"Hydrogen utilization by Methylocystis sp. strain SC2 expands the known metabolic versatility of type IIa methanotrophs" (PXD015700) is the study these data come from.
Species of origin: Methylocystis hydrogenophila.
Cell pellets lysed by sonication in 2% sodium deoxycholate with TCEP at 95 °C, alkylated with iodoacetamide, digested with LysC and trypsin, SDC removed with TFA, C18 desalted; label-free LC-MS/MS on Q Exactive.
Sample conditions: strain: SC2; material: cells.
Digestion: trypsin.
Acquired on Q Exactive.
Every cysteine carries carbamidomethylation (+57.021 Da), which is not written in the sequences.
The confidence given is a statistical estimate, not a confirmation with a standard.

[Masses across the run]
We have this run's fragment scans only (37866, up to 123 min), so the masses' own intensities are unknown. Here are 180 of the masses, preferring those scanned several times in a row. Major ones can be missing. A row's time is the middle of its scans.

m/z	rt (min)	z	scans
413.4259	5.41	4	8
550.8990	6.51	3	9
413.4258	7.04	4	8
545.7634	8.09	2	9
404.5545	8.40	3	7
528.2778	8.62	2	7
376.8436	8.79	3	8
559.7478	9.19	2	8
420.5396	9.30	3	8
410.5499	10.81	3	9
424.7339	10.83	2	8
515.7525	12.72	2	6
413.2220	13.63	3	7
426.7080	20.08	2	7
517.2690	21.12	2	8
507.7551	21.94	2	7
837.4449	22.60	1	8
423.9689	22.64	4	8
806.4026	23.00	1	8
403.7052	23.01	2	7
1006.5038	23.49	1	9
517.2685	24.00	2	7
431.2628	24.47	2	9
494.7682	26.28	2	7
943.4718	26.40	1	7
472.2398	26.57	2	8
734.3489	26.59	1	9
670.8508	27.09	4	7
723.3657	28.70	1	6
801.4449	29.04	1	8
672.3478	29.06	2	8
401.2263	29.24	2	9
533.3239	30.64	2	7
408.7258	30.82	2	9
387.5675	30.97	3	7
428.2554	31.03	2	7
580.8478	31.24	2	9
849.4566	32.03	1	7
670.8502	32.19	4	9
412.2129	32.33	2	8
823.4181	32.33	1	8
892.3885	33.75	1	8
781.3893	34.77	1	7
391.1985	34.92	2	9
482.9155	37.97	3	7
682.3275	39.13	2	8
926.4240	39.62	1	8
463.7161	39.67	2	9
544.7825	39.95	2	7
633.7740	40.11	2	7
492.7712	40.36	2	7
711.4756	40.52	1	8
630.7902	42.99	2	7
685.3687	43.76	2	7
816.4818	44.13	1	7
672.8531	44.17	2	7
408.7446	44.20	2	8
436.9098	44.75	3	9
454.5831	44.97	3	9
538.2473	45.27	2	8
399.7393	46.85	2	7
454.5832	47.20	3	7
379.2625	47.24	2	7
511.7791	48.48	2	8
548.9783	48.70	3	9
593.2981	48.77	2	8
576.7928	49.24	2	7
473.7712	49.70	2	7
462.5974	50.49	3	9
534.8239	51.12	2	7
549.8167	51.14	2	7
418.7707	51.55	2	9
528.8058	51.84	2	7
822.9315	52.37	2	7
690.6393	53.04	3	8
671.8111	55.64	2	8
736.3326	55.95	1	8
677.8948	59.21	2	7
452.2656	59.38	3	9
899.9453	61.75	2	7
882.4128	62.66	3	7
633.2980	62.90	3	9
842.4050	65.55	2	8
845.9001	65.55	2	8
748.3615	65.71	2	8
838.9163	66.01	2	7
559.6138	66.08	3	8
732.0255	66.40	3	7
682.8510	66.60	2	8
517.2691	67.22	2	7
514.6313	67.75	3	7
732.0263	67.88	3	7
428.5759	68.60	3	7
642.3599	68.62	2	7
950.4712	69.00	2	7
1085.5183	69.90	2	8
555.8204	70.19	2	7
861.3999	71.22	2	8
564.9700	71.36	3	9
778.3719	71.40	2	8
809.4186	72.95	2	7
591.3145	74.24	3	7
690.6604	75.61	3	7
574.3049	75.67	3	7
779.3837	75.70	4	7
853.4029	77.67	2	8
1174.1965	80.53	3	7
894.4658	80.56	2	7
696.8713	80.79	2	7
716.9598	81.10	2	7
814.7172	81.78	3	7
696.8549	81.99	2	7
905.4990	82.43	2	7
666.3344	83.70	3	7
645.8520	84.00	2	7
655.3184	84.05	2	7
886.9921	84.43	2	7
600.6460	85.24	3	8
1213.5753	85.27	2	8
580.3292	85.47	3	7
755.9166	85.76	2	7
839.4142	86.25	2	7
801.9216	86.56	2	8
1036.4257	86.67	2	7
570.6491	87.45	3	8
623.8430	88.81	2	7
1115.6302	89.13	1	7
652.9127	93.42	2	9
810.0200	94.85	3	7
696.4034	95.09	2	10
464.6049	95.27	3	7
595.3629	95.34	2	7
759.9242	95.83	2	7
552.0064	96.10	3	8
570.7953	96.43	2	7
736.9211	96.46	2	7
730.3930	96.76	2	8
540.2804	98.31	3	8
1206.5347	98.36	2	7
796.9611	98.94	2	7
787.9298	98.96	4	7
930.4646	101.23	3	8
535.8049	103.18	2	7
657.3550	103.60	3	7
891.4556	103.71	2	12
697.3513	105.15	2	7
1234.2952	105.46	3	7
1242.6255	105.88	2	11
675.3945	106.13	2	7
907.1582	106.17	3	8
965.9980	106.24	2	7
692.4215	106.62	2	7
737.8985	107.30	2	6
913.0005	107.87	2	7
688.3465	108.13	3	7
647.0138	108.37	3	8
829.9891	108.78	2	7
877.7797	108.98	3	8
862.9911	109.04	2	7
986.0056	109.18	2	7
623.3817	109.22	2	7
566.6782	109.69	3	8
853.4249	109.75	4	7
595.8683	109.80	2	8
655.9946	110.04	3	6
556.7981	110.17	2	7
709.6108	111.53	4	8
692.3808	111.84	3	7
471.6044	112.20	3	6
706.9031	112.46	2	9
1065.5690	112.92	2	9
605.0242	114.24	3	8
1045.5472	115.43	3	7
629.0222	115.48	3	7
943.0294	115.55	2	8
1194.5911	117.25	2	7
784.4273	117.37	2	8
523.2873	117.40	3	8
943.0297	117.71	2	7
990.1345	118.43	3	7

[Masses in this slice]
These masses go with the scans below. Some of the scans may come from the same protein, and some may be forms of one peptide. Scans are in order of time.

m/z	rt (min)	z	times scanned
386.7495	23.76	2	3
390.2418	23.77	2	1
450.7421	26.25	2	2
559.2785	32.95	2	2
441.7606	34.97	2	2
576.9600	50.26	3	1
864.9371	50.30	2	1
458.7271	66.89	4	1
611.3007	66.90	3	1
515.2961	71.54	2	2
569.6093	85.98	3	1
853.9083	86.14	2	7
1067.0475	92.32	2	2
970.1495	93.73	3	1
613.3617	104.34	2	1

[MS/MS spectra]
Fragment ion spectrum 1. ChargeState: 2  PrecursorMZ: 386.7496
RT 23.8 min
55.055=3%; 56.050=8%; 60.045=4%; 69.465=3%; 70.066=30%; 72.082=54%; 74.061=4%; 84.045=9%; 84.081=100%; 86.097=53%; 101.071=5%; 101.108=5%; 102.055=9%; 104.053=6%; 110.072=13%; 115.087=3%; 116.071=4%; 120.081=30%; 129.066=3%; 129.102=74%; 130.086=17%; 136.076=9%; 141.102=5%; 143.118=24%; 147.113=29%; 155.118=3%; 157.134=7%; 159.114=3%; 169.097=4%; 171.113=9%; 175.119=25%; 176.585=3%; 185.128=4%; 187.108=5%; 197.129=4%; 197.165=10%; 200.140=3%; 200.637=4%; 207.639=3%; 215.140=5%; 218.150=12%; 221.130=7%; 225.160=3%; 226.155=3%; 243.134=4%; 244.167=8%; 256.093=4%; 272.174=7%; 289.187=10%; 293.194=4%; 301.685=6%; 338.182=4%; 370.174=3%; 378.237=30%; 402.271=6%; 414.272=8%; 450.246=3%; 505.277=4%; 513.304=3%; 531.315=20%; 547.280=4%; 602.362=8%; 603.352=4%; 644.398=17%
Matched peaks: y1+ +K (147.113) | y2+ +A (218.150) | y3+ +A (289.187) | y4+ +I (402.271) | y5+ +E (531.315) | y6+ +I (644.398) | y1-H2O+ (129.102) | y1-NH3+ (130.086) | y2-H2O+ (200.140) | y5-H2O+ (513.304) | b2-NH3+ (225.160) | a1+ (101.108) | precursor-NH3++ (378.237) | Imm-E-H2O (84.045) | Imm-K-NH3 (84.081) | Imm-L/I (86.097) | Imm-E (102.055)
Sequence: KIEIAAK, 0.99

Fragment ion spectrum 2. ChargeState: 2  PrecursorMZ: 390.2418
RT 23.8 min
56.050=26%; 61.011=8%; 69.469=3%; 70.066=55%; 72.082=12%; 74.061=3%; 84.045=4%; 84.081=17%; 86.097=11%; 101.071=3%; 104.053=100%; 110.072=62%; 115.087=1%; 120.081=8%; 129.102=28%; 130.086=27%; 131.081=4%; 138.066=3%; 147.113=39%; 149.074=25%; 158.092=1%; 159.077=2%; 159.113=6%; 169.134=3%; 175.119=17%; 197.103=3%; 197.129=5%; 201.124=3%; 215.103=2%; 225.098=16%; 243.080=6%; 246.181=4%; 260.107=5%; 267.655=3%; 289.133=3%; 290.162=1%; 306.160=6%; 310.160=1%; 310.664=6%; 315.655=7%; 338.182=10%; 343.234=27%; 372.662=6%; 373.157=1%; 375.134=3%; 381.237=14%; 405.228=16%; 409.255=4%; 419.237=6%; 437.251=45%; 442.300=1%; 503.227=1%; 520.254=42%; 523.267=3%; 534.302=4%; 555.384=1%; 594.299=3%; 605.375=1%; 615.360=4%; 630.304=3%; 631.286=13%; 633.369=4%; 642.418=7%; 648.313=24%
Matched peaks: y1+ +K (147.113) | y2+ +V (246.181) | y3+ +P (343.234) | y4+ +V (442.300) | y5+ +I (555.384) | y6+ +S (642.418) | b2+ +HS (225.098) | b3+ +I (338.182) | b4+ +V (437.251) | b5+ +P (534.302) | b5++ (267.655) | b6+ +V (633.369) | y1-H2O+ (129.102) | y1-NH3+ (130.086) | b4-H2O+ (419.237) | b6-H2O+ (615.360) | a2+ (197.103) | a4+ (409.255) | a6+ (605.375) | precursor-H2O++ (381.237) | int VP-CO (169.134) | int VP (197.129) | int SI (201.124) | Imm-P (70.066) | Imm-V (72.082) | Imm-K-NH3 (84.081) | Imm-L/I (86.097) | Imm-H (110.072)
Sequence: HSIVPVK, 0.99

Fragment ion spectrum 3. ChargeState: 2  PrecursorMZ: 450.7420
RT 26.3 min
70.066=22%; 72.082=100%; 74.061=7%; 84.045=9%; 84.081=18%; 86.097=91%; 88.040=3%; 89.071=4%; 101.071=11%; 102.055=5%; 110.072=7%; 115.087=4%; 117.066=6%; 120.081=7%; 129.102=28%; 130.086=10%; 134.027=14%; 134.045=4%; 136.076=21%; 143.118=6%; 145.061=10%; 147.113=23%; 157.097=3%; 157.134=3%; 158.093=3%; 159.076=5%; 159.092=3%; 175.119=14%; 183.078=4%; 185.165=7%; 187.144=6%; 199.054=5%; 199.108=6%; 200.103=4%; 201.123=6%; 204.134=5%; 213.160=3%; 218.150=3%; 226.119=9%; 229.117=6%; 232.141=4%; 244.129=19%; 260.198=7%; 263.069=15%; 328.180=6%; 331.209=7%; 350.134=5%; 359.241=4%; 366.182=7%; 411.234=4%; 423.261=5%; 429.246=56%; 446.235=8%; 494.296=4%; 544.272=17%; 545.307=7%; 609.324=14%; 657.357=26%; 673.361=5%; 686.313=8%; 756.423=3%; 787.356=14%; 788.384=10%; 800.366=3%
Matched peaks: y1+ +K (147.113) | y2+ +G (204.134) | y4+ +PQ (429.246) | y5+ +D (544.272) | y6+ +L (657.357) | y7+ +V (756.423) | b2+ +SG (145.061) | b3+ +V (244.129) | y1-H2O+ (129.102) | y1-NH3+ (130.086) | y4-H2O+ (411.234) | b3-H2O+ (226.119) | a2+ (117.066) | int GV (157.097) | int VL-CO (185.165) | int LD-CO (201.123) | int VL (213.160) | int LD (229.117) | Imm-P (70.066) | Imm-V (72.082) | Imm-Q-NH3 (84.045) | Imm-K-NH3 (84.081) | Imm-L/I (86.097) | Imm-D (88.040) | Imm-Q (101.071)
Sequence: SGVLDPQGK, 0.99

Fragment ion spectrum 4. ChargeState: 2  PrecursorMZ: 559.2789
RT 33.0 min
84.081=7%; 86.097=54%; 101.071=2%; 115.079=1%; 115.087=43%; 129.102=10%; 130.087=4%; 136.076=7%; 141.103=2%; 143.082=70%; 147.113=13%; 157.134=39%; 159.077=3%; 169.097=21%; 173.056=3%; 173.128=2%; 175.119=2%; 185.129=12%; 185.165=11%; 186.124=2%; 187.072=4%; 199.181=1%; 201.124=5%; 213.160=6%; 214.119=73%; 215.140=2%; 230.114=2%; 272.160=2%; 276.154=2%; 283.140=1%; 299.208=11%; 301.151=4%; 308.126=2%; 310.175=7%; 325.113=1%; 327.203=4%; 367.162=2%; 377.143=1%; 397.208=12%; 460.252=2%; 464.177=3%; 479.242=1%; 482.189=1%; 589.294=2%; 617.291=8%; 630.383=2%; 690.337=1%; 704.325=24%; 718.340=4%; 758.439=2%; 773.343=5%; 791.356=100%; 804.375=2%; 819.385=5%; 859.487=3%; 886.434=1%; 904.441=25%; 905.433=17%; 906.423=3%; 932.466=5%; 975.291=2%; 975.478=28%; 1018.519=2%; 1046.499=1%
Matched peaks: y1+ +K (147.113) | y2+ +Y (310.175) | y3+ +S (397.208) | y5+ +GY (617.291) | y6+ +S (704.325) | y7+ +S (791.356) | y8+ +I (904.441) | y9+ +A (975.478) | b2+ +AA (143.082) | b3+ +A (214.119) | b4+ +I (327.203) | y1-H2O+ (129.102) | y1-NH3+ (130.087) | y7-H2O+ (773.343) | y8-H2O+ (886.434) | y9-H2O++ (479.242) | a2+ (115.087) | a3+ (186.124) | a4+ (299.208) | int AI-CO (157.134) | int IS-CO (173.128) | int AI (185.129) | int IS (201.124) | int AIS (272.160) | int SGY (308.126) | Imm-K-NH3 (84.081) | Imm-L/I (86.097) | Imm-Y (136.076)
Sequence: AAAISSGYSYK, 0.99

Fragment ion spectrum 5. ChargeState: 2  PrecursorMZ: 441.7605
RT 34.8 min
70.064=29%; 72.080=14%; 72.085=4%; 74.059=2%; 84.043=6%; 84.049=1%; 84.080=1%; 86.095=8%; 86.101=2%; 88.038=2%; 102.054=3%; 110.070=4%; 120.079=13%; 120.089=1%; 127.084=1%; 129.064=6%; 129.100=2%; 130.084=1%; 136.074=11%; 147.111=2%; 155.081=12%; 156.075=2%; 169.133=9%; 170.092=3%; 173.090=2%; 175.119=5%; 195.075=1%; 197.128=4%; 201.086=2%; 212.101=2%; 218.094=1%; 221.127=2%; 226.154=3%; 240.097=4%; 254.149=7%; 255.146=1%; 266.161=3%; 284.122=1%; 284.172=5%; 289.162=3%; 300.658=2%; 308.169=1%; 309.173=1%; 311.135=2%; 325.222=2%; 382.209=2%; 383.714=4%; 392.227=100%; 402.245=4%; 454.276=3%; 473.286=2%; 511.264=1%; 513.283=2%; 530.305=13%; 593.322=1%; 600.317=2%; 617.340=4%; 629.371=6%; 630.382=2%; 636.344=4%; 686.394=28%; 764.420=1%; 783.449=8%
Matched peaks: y1+ +R (175.119) | y2+ +N (289.162) | y3+ +I (402.245) | y4+ +Q (530.305) | y5+ +V (629.371) | y6+ +G (686.394) | y7+ +P (783.449) | y7++ (392.227) | b2+ +VP (197.128) | b3+ +G (254.149) | y4-NH3+ (513.283) | y7-NH3++ (383.714) | a2+ (169.133) | a3+ (226.154) | int PG (155.081) | int PGVQ (382.209) | Imm-P (70.064) | Imm-V (72.080) | Imm-Q-NH3 (84.043) | Imm-L/I (86.095)
Sequence: VPGVQINR, 0.99

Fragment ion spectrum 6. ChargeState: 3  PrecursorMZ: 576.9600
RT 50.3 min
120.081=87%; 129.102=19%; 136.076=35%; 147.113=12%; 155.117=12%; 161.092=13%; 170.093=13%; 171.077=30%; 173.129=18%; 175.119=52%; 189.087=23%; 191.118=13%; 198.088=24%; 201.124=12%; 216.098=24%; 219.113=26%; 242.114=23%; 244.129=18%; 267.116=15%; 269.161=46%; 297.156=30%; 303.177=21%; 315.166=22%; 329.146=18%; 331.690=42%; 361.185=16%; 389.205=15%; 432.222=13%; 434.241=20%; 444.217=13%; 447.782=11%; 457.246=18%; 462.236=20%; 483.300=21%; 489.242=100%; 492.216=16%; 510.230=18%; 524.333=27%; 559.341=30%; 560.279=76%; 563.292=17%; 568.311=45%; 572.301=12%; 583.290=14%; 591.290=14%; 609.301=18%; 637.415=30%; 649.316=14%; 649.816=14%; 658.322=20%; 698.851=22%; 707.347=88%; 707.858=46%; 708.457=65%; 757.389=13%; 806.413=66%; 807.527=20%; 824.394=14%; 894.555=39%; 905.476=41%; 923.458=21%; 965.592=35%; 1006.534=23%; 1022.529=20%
Matched peaks: y1+ +R (175.119) | y3+ +GE (361.185) | y4+ +A (432.222) | y5+ +G (489.242) | y6+ +A (560.279) | y7+ +F (707.347) | y8+ +V (806.413) | y9+ +V (905.476) | y10+ +T (1006.534) | y11++ +H (572.301) | y13++ +GD (658.322) | y14++ +V (707.858) | y15++ +V (757.389) | b3+ +GGT (216.098) | b4+ +V (315.166) | b9+ (824.394) | b10+ +V (923.458) | b10++ (462.236) | b11+ +V (1022.529) | y11-H2O++ (563.292) | y13-H2O++ (649.316) | y13-NH3++ (649.816) | y14-H2O++ (698.851) | b3-H2O+ (198.088) | b4-H2O+ (297.156) | int TV-CO (173.129) | int FA-CO (191.118) | int TV (201.124) | int FA (219.113) | Imm-F (120.081)
Sequence: GGTVVGDHTVVFAGAGER, 0.99
Another precursor seems to contribute: STASVALHVLR/2 at m/z 577.34, with b2+ (189.087) | y4+ (524.333) | y5+ (637.415) | y6+ (708.457) | y8+ (894.555) | y9+ (965.592)

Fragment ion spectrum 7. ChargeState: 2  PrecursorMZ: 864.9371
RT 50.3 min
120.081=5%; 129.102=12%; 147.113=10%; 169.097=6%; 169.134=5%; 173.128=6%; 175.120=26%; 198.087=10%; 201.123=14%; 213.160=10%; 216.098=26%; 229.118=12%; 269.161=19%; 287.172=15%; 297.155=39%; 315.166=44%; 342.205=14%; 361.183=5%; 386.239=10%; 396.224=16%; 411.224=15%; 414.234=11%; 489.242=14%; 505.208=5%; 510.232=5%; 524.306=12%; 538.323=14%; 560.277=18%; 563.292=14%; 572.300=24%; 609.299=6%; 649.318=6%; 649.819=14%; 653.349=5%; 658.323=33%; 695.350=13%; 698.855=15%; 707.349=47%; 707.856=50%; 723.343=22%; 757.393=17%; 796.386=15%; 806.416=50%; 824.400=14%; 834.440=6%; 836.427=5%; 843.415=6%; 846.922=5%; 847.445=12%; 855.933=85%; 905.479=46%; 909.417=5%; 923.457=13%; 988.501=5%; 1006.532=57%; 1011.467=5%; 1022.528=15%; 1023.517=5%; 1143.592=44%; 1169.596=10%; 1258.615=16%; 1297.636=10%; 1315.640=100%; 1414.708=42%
The same neutral mass as scan 6, at another charge and at about the same time. Recurring here: scan 6's y7+, y8+, y9+, y10+, y11++, y13++, y14++ and y15++.
Matched peaks: y1+ +R (175.120) | y3+ +GE (361.183) | y5+ +GA (489.242) | y6+ +A (560.277) | y7+ +F (707.349) | y8+ +V (806.416) | y9+ +V (905.479) | y10+ +T (1006.532) | y11+ +H (1143.592) | y11++ (572.300) | y12+ +D (1258.615) | y13+ +G (1315.640) | y13++ (658.323) | y14+ +V (1414.708) | y14++ (707.856) | y15++ +V (757.393) | y17++ +GT (836.427) | b3+ +GGT (216.098) | b4+ +V (315.166) | b5+ +V (414.234) | b8+ +GDH (723.343) | b10+ +TV (923.457) | b11+ +V (1022.528) | b12+ +F (1169.596) | y11-H2O++ (563.292) | y14-H2O++ (698.855) | b3-H2O+ (198.087) | b4-H2O+ (297.155) | b5-H2O+ (396.224) | a4+ (287.172) | a5+ (386.239) | a8+ (695.350) | precursor-H2O++ (855.933) | int TV-CO (173.128) | int TV (201.123) | Imm-F (120.081)
Sequence: GGTVVGDHTVVFAGAGER, 0.99

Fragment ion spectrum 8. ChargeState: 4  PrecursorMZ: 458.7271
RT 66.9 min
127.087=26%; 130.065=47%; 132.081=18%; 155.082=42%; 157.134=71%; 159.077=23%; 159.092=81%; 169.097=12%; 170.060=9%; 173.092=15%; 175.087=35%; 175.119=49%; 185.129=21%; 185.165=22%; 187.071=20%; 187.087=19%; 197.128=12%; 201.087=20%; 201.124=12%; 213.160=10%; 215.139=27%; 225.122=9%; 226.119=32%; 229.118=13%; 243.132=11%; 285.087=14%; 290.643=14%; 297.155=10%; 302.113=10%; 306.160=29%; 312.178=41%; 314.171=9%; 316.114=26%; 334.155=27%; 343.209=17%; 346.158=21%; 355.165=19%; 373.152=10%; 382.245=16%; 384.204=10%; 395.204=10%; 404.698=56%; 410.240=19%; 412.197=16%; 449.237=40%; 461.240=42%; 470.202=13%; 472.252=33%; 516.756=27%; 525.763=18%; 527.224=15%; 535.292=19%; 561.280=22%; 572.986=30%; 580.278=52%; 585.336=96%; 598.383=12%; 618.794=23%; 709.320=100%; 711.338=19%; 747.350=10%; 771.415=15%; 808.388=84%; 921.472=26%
Matched peaks: y1+ +R (175.119) | y2+ +H (312.178) | y3+ +H (449.237) | y3++ (225.122) | y4+ +M (580.278) | y4++ (290.643) | y5+ +E (709.320) | y5++ (355.165) | y6+ +V (808.388) | y6++ (404.698) | y7+ +I (921.472) | y7++ (461.240) | y8++ +E (525.763) | y9++ +A (561.280) | y10++ +D (618.794) | y12++ +AW (747.350) | b2+ +AL (185.129) | b5+ +GPA (410.240) | y5-H2O++ (346.158) | y8-H2O++ (516.756) | a2+ (157.134) | a5+ (382.245) | int GP-CO (127.087) | int GP (155.082) | int DA-CO (159.077) | int PA (169.097) | int AE-CO (173.092) | int IV-CO (185.165) | int DA (187.071) | int AE (201.087) | int VE-CO (201.124) | int IV (213.160) | int EI-CO (215.139) | int GPA (226.119) | int VE (229.118) | int EI (243.132) | int WD (302.113) | int AEI (314.171) | int DAE (316.114) | int AWD (373.152) | int GPAW (412.197) | int PAWD (470.202) | Imm-W (159.092)
Sequence: ALGPAWDAEIVEMHHR, 0.99

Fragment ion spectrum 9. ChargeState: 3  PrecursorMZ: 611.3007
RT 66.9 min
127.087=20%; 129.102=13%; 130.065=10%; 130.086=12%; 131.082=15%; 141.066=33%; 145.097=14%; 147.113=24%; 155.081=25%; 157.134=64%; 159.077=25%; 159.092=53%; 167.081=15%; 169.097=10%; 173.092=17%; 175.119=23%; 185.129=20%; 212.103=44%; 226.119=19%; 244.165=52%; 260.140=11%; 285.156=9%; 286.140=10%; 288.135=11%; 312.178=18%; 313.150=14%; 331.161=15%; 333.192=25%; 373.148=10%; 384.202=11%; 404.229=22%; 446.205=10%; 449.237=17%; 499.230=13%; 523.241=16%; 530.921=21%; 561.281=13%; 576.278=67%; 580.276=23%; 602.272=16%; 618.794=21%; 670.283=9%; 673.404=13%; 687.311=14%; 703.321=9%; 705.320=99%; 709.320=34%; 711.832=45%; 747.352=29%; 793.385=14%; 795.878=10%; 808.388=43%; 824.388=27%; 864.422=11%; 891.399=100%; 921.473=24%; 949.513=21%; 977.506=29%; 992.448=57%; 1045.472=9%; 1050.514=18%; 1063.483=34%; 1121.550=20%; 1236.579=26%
The same neutral mass as scan 8, in a different charge state and at about the same time. Shared peaks include scan 8's y3+, y4+, y5+, y6+, y7+, y9++, y10++ and y12++.
Matched peaks: y1+ +R (175.119) | y2+ +H (312.178) | y3+ +H (449.237) | y4+ +M (580.276) | y5+ +E (709.320) | y6+ +V (808.388) | y7+ +I (921.473) | y8+ +E (1050.514) | y9+ +A (1121.550) | y9++ (561.281) | y10+ +D (1236.579) | y10++ (618.794) | y11++ +W (711.832) | y12++ +A (747.352) | y13++ +P (795.878) | y13+++ (530.921) | y14++ +G (824.388) | b2+ +AL (185.129) | y11-NH3++ (703.321) | a2+ (157.134) | int GPA (226.119) | int AWD (373.148) | int PAWDAE (670.283) | Imm-W (159.092)
Sequence: ALGPAWDAEIVEMHHR, 0.99

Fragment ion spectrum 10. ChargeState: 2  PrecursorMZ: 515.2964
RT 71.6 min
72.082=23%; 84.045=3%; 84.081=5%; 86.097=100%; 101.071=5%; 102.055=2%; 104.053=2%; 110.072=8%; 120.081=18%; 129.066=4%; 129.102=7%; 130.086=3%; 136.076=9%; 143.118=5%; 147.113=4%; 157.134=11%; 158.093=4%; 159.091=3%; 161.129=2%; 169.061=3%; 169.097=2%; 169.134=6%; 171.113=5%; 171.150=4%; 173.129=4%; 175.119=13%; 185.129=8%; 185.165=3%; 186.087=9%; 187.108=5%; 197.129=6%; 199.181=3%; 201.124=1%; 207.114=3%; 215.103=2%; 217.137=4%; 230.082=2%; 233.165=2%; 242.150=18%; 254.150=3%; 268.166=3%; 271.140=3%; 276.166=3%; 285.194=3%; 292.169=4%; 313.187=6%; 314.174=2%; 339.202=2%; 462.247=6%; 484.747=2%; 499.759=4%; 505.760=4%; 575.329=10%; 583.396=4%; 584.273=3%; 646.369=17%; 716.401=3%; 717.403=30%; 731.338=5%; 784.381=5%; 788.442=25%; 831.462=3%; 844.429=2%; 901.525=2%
Matched peaks: y1+ +R (175.119) | y2+ +T (276.166) | y3+ +W (462.247) | y4+ +L (575.329) | y5+ +A (646.369) | y6+ +A (717.403) | y7+ +A (788.442) | y8+ +L (901.525) | b2+ +GA (129.066) | b3+ +L (242.150) | b4+ +A (313.187) | y1-NH3+ (158.093) | a2+ (101.071) | a4+ (285.194) | int AL-CO (157.134) | int AL (185.129) | Imm-L/I (86.097) | Imm-W (159.091)
Sequence: GALAAALWTR, 0.99

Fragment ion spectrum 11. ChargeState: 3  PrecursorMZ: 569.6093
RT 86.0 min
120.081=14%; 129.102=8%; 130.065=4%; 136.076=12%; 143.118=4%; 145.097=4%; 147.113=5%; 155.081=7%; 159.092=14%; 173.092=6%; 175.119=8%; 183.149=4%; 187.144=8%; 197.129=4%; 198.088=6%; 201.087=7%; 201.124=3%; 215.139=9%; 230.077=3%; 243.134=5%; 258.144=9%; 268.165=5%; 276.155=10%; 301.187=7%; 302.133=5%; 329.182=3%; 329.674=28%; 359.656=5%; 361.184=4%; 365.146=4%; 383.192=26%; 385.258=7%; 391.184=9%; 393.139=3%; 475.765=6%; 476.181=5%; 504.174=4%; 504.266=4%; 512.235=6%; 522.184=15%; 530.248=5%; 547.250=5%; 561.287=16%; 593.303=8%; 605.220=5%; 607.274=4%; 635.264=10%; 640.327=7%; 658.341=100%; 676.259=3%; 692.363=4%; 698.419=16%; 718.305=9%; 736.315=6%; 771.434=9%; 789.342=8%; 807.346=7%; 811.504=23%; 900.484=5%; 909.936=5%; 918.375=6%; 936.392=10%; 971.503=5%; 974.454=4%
Matched peaks: y1+ +K (147.113) | y2+ +E (276.155) | y3+ +D (391.184) | y4+ +L (504.266) | y5+ +G (561.287) | y6+ +P (658.341) | y6++ (329.674) | y9+ +AEL (971.503) | b3+ +DGG (230.077) | b4+ +Y (393.139) | b5+ +E (522.184) | b6+ +I (635.264) | b7+ +T (736.315) | b8+ +A (807.346) | b9+ +E (936.392) | y1-H2O+ (129.102) | y2-H2O+ (258.144) | y6-H2O+ (640.327) | b5-H2O+ (504.174) | b7-H2O+ (718.305) | b8-H2O+ (789.342) | b9-H2O+ (918.375) | a4+ (365.146) | a6+ (607.274) | int TA-CO (145.097) | int PG (155.081) | int TA (173.092) | int IT-CO (187.144) | int IT-H2O (197.129) | int AE (201.087) | int IT (215.139) | int EI (243.134) | int LPG (268.165) | int TAE (302.133) | int PGLD (383.192) | int PGLDE (512.235) | Imm-Y (136.076)
Sequence: DGGYEITAELPGLDEK, 0.99

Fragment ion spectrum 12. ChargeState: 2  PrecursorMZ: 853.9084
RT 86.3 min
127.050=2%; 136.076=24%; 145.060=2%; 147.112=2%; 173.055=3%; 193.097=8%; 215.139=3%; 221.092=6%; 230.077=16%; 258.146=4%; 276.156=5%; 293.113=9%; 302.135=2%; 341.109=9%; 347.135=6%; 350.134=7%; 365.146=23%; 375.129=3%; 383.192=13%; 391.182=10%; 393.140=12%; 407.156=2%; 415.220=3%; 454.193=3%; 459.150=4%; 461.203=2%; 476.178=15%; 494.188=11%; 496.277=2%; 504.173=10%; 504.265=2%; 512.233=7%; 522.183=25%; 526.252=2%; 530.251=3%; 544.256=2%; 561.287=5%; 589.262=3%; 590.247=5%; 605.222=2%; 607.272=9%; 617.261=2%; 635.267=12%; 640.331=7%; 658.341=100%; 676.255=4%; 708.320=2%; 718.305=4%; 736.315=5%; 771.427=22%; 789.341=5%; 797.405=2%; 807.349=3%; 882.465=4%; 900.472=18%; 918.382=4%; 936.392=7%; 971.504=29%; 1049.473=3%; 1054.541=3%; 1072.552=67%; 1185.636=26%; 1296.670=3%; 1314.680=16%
Same neutral mass as scan 11, at another charge and at about the same time. The peaks in common include scan 11's b9+, y1+, y2+, y3+, y4+, y5+, y6+ and y9+.
Matched peaks: y1+ +K (147.112) | y2+ +E (276.156) | y3+ +D (391.182) | y4+ +L (504.265) | y5+ +G (561.287) | y6+ +P (658.341) | y7+ +L (771.427) | y8+ +E (900.472) | y9+ +A (971.504) | y10+ +T (1072.552) | y11+ +I (1185.636) | y12+ +E (1314.680) | b2+ +DG (173.055) | b3+ +G (230.077) | b4+ +Y (393.140) | b5+ +E (522.183) | b6+ +I (635.267) | b7+ +T (736.315) | b8+ +A (807.349) | b9+ +E (936.392) | b10+ +L (1049.473) | y2-H2O+ (258.146) | y5-NH3+ (544.256) | y6-H2O+ (640.331) | y10-H2O+ (1054.541) | y12-H2O+ (1296.670) | b4-H2O+ (375.129) | b5-H2O+ (504.173) | b6-H2O+ (617.261) | b7-H2O+ (718.305) | b8-H2O+ (789.341) | b9-H2O+ (918.382) | a2+ (145.060) | a4+ (365.146) | a5+ (494.188) | a6+ (607.272) | a7+ (708.320) | int GY-CO (193.097) | int IT (215.139) | int GY (221.092) | int YE (293.113) | int TAE (302.135) | int GYE (350.134) | int PGLD (383.192) | int GGYE (407.156) | int EITA (415.220) | int PGLDE (512.233) | Imm-Y (136.076)
Sequence: DGGYEITAELPGLDEK, 0.99

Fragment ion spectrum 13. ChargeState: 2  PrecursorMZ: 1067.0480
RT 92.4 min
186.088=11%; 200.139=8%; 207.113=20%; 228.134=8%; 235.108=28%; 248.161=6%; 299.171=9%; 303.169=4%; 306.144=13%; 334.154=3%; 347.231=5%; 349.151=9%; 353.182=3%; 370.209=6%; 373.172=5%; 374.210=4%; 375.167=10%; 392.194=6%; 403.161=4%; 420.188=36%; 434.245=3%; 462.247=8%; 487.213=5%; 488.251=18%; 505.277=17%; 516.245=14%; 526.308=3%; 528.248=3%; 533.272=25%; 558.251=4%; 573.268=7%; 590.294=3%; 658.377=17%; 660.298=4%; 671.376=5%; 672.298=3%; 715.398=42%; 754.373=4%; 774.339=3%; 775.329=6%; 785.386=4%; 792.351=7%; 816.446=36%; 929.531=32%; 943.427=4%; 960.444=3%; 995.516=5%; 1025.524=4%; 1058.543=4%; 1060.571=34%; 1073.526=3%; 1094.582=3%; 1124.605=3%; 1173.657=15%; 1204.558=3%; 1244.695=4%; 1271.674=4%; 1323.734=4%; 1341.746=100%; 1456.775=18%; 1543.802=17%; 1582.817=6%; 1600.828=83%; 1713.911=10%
Matched peaks: y2+ +TK (248.161) | y3+ +V (347.231) | y6+ +PVD (658.377) | y7+ +G (715.398) | y8+ +T (816.446) | y9+ +L (929.531) | y10+ +M (1060.571) | y11+ +L (1173.657) | y12+ +A (1244.695) | y13+ +P (1341.746) | y13++ (671.376) | y14+ +D (1456.775) | y15+ +S (1543.802) | y16+ +G (1600.828) | y17+ +I (1713.911) | b2+ +AY (235.108) | b3+ +A (306.144) | b4+ +N (420.188) | b5+ +I (533.272) | b6+ +G (590.294) | b8+ +SD (792.351) | b10+ +PA (960.444) | b11+ +L (1073.526) | b12+ +M (1204.558) | y13-H2O+ (1323.734) | y16-H2O+ (1582.817) | b4-NH3+ (403.161) | b5-NH3+ (516.245) | b6-NH3+ (573.268) | b7-NH3+ (660.298) | b8-H2O+ (774.339) | b8-NH3+ (775.329) | a2+ (207.113) | a4+ (392.194) | a5+ (505.277) | precursor-NH3++ (1058.543) | int AN (186.088) | int NI-CO (200.139) | int NI (228.134) | int ANI (299.171) | int YAN (349.151) | int IGSD (373.172) | int PALML (526.308)
Sequence: AYANIGSDPALMLTGPVDVTK, 0.99

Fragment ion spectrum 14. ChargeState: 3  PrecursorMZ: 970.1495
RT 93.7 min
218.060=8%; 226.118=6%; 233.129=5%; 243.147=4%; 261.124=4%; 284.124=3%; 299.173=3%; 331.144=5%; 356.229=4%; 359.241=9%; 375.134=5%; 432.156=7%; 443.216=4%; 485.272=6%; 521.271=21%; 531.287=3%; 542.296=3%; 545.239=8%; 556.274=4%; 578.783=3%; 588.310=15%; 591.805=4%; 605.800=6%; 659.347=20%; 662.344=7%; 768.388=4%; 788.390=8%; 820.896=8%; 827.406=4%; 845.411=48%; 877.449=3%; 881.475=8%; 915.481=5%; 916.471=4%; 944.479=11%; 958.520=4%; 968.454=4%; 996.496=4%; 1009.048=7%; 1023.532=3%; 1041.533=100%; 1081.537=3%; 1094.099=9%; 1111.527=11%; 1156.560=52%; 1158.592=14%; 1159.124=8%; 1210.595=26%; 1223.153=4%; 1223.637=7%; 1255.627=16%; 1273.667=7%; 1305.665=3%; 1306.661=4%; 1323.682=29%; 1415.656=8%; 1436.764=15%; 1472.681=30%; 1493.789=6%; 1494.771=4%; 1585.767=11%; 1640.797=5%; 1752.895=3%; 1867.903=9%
Matched peaks: y3+ +IAR (359.241) | y5+ +GD (531.287) | y6+ +G (588.310) | y7+ +A (659.347) | y8+ +E (788.390) | y9+ +G (845.411) | y10+ +V (944.479) | y11+ +P (1041.533) | y11++ (521.271) | y12+ +D (1156.560) | y12++ (578.783) | y13+ +V (1255.627) | y14+ +C (1415.656) | y15+ +G (1472.681) | y16+ +L (1585.767) | b2+ +NK (243.147) | b3+ +L (356.229) | b4+ +E (485.272) | b5+ +G (542.296) | b7+ +PE (768.388) | b8+ +I (881.475) | b9+ +D (996.496) | b10+ +D (1111.527) | b11+ +V (1210.595) | b11++ (605.800) | b12+ +I (1323.682) | b12++ (662.344) | b13+ +L (1436.764) | b14+ +G (1493.789) | b15++ +C (827.406) | b16+ +V (1752.895) | b17+ +D (1867.903) | b2-NH3+ (226.118) | b12-H2O+ (1305.665) | b12-NH3+ (1306.661) | int GC (218.060) | int EGP (284.124) | int LGC (331.144) | int CVD (375.134) | int GCVD (432.156) | int IDDV (443.216)
Sequence: NKLEGPEIDDVILGCVDPVGEAGGDIAR, 0.99

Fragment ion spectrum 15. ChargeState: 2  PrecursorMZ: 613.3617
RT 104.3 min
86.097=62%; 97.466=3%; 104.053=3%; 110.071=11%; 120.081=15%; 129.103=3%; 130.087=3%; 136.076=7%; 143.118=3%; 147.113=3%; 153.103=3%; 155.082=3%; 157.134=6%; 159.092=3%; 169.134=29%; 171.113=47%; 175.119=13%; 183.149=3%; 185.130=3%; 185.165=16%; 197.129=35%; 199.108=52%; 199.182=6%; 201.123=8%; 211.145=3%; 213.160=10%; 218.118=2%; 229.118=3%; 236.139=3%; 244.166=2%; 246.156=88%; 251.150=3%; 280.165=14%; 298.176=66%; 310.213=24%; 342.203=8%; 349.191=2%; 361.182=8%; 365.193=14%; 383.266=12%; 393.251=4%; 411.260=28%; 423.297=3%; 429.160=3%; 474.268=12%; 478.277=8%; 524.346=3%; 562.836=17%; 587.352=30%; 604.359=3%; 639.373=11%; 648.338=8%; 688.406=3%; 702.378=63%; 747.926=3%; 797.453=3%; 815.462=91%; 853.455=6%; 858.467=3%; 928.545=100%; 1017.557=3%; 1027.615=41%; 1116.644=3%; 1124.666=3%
Matched peaks: y1+ +R (175.119) | y2+ +A (246.156) | y3+ +D (361.182) | y4+ +L (474.268) | y5+ +L (587.352) | y6+ +D (702.378) | y7+ +L (815.462) | y8+ +L (928.545) | y9+ +V (1027.615) | y10+ +P (1124.666) | y10++ (562.836) | b2+ +TP (199.108) | b3+ +V (298.176) | b4+ +L (411.260) | b5+ +L (524.346) | b6+ +D (639.373) | y7-H2O+ (797.453) | b3-H2O+ (280.165) | b4-H2O+ (393.251) | a2+ (171.113) | a4+ (383.266) | precursor-H2O++ (604.359) | int PV-CO (169.134) | int VL-CO (185.165) | int PV (197.129) | int LD-CO (201.123) | int VL (213.160) | int LD (229.118) | int PVL (310.213) | int LLD (342.203) | int PVLL (423.297) | Imm-L/I (86.097)
Sequence: TPVLLDLLDAR, 0.99
Another precursor seems to contribute: NLHLPIIIITGHGDVPLAVEAMK/4 at m/z 613.60, with y1+ (147.113) | y3+ (349.191) | b3+ (365.193) | b4+ (478.277) | y6+ (648.338)

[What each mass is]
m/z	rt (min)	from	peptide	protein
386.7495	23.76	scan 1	KIEIAAK	Hsp20/alpha crystallin family protein (A0A3G8M7R9)
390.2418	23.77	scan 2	HSIVPVK	Acetyl-CoA C-acetyltransferase (A0ABX6EJQ7)
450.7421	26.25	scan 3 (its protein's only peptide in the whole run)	SGVLDPQGK	purS (rests on one peptide)
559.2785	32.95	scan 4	AAAISSGYSYK	Acetyl-CoA C-acetyltransferase (A0ABX6EJQ7)
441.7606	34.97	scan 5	VPGVQINR	Acetyl-CoA C-acetyltransferase (A0ABX6EJQ7)
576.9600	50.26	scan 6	GGTVVGDHTVVFAGAGER	dapB
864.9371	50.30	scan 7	GGTVVGDHTVVFAGAGER	dapB
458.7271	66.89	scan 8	ALGPAWDAEIVEMHHR	dapB
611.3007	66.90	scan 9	ALGPAWDAEIVEMHHR	dapB
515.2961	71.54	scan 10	GALAAALWTR	dapB
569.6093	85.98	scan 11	DGGYEITAELPGLDEK	Hsp20/alpha crystallin family protein (A0A3G8M7R9)
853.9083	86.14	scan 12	DGGYEITAELPGLDEK	Hsp20/alpha crystallin family protein (A0A3G8M7R9)
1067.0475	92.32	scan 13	AYANIGSDPALMLTGPVDVTK	Acetyl-CoA C-acetyltransferase (A0ABX6EJQ7)
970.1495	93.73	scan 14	NKLEGPEIDDVILGCVDPVGEAGGDIAR	Acetyl-CoA C-acetyltransferase (A0ABX6EJQ7)
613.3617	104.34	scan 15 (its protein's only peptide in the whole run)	TPVLLDLLDAR	Aminoglycoside phosphotransferase domain-containing protein (A0A3G8M125) (rests on one peptide)

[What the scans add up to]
- Scans 1, 11 and 12: 2 peptides of Hsp20/alpha crystallin family protein (EHO51_08960, A0A3G8M7R9, Methylocystis rosea). These scans cover residues 68-83 and 161-167 of its 167 residues.
- Scans 2, 4, 5, 13 and 14: 5 peptides of Acetyl-CoA C-acetyltransferase (F7D13_13290, A0ABX6EJQ7, Methylocystis rosea). These scans cover residues 43-89, 188-194 and 287-307 of its 402 residues.
- Scans 6, 7, 8, 9 and 10: 3 peptides of 4-hydroxy-tetrahydrodipicolinate reductase (dapB, A0A3G8M6I0, Methylocystis rosea). These scans cover residues 141-156, 208-225 and 241-250 of its 268 residues.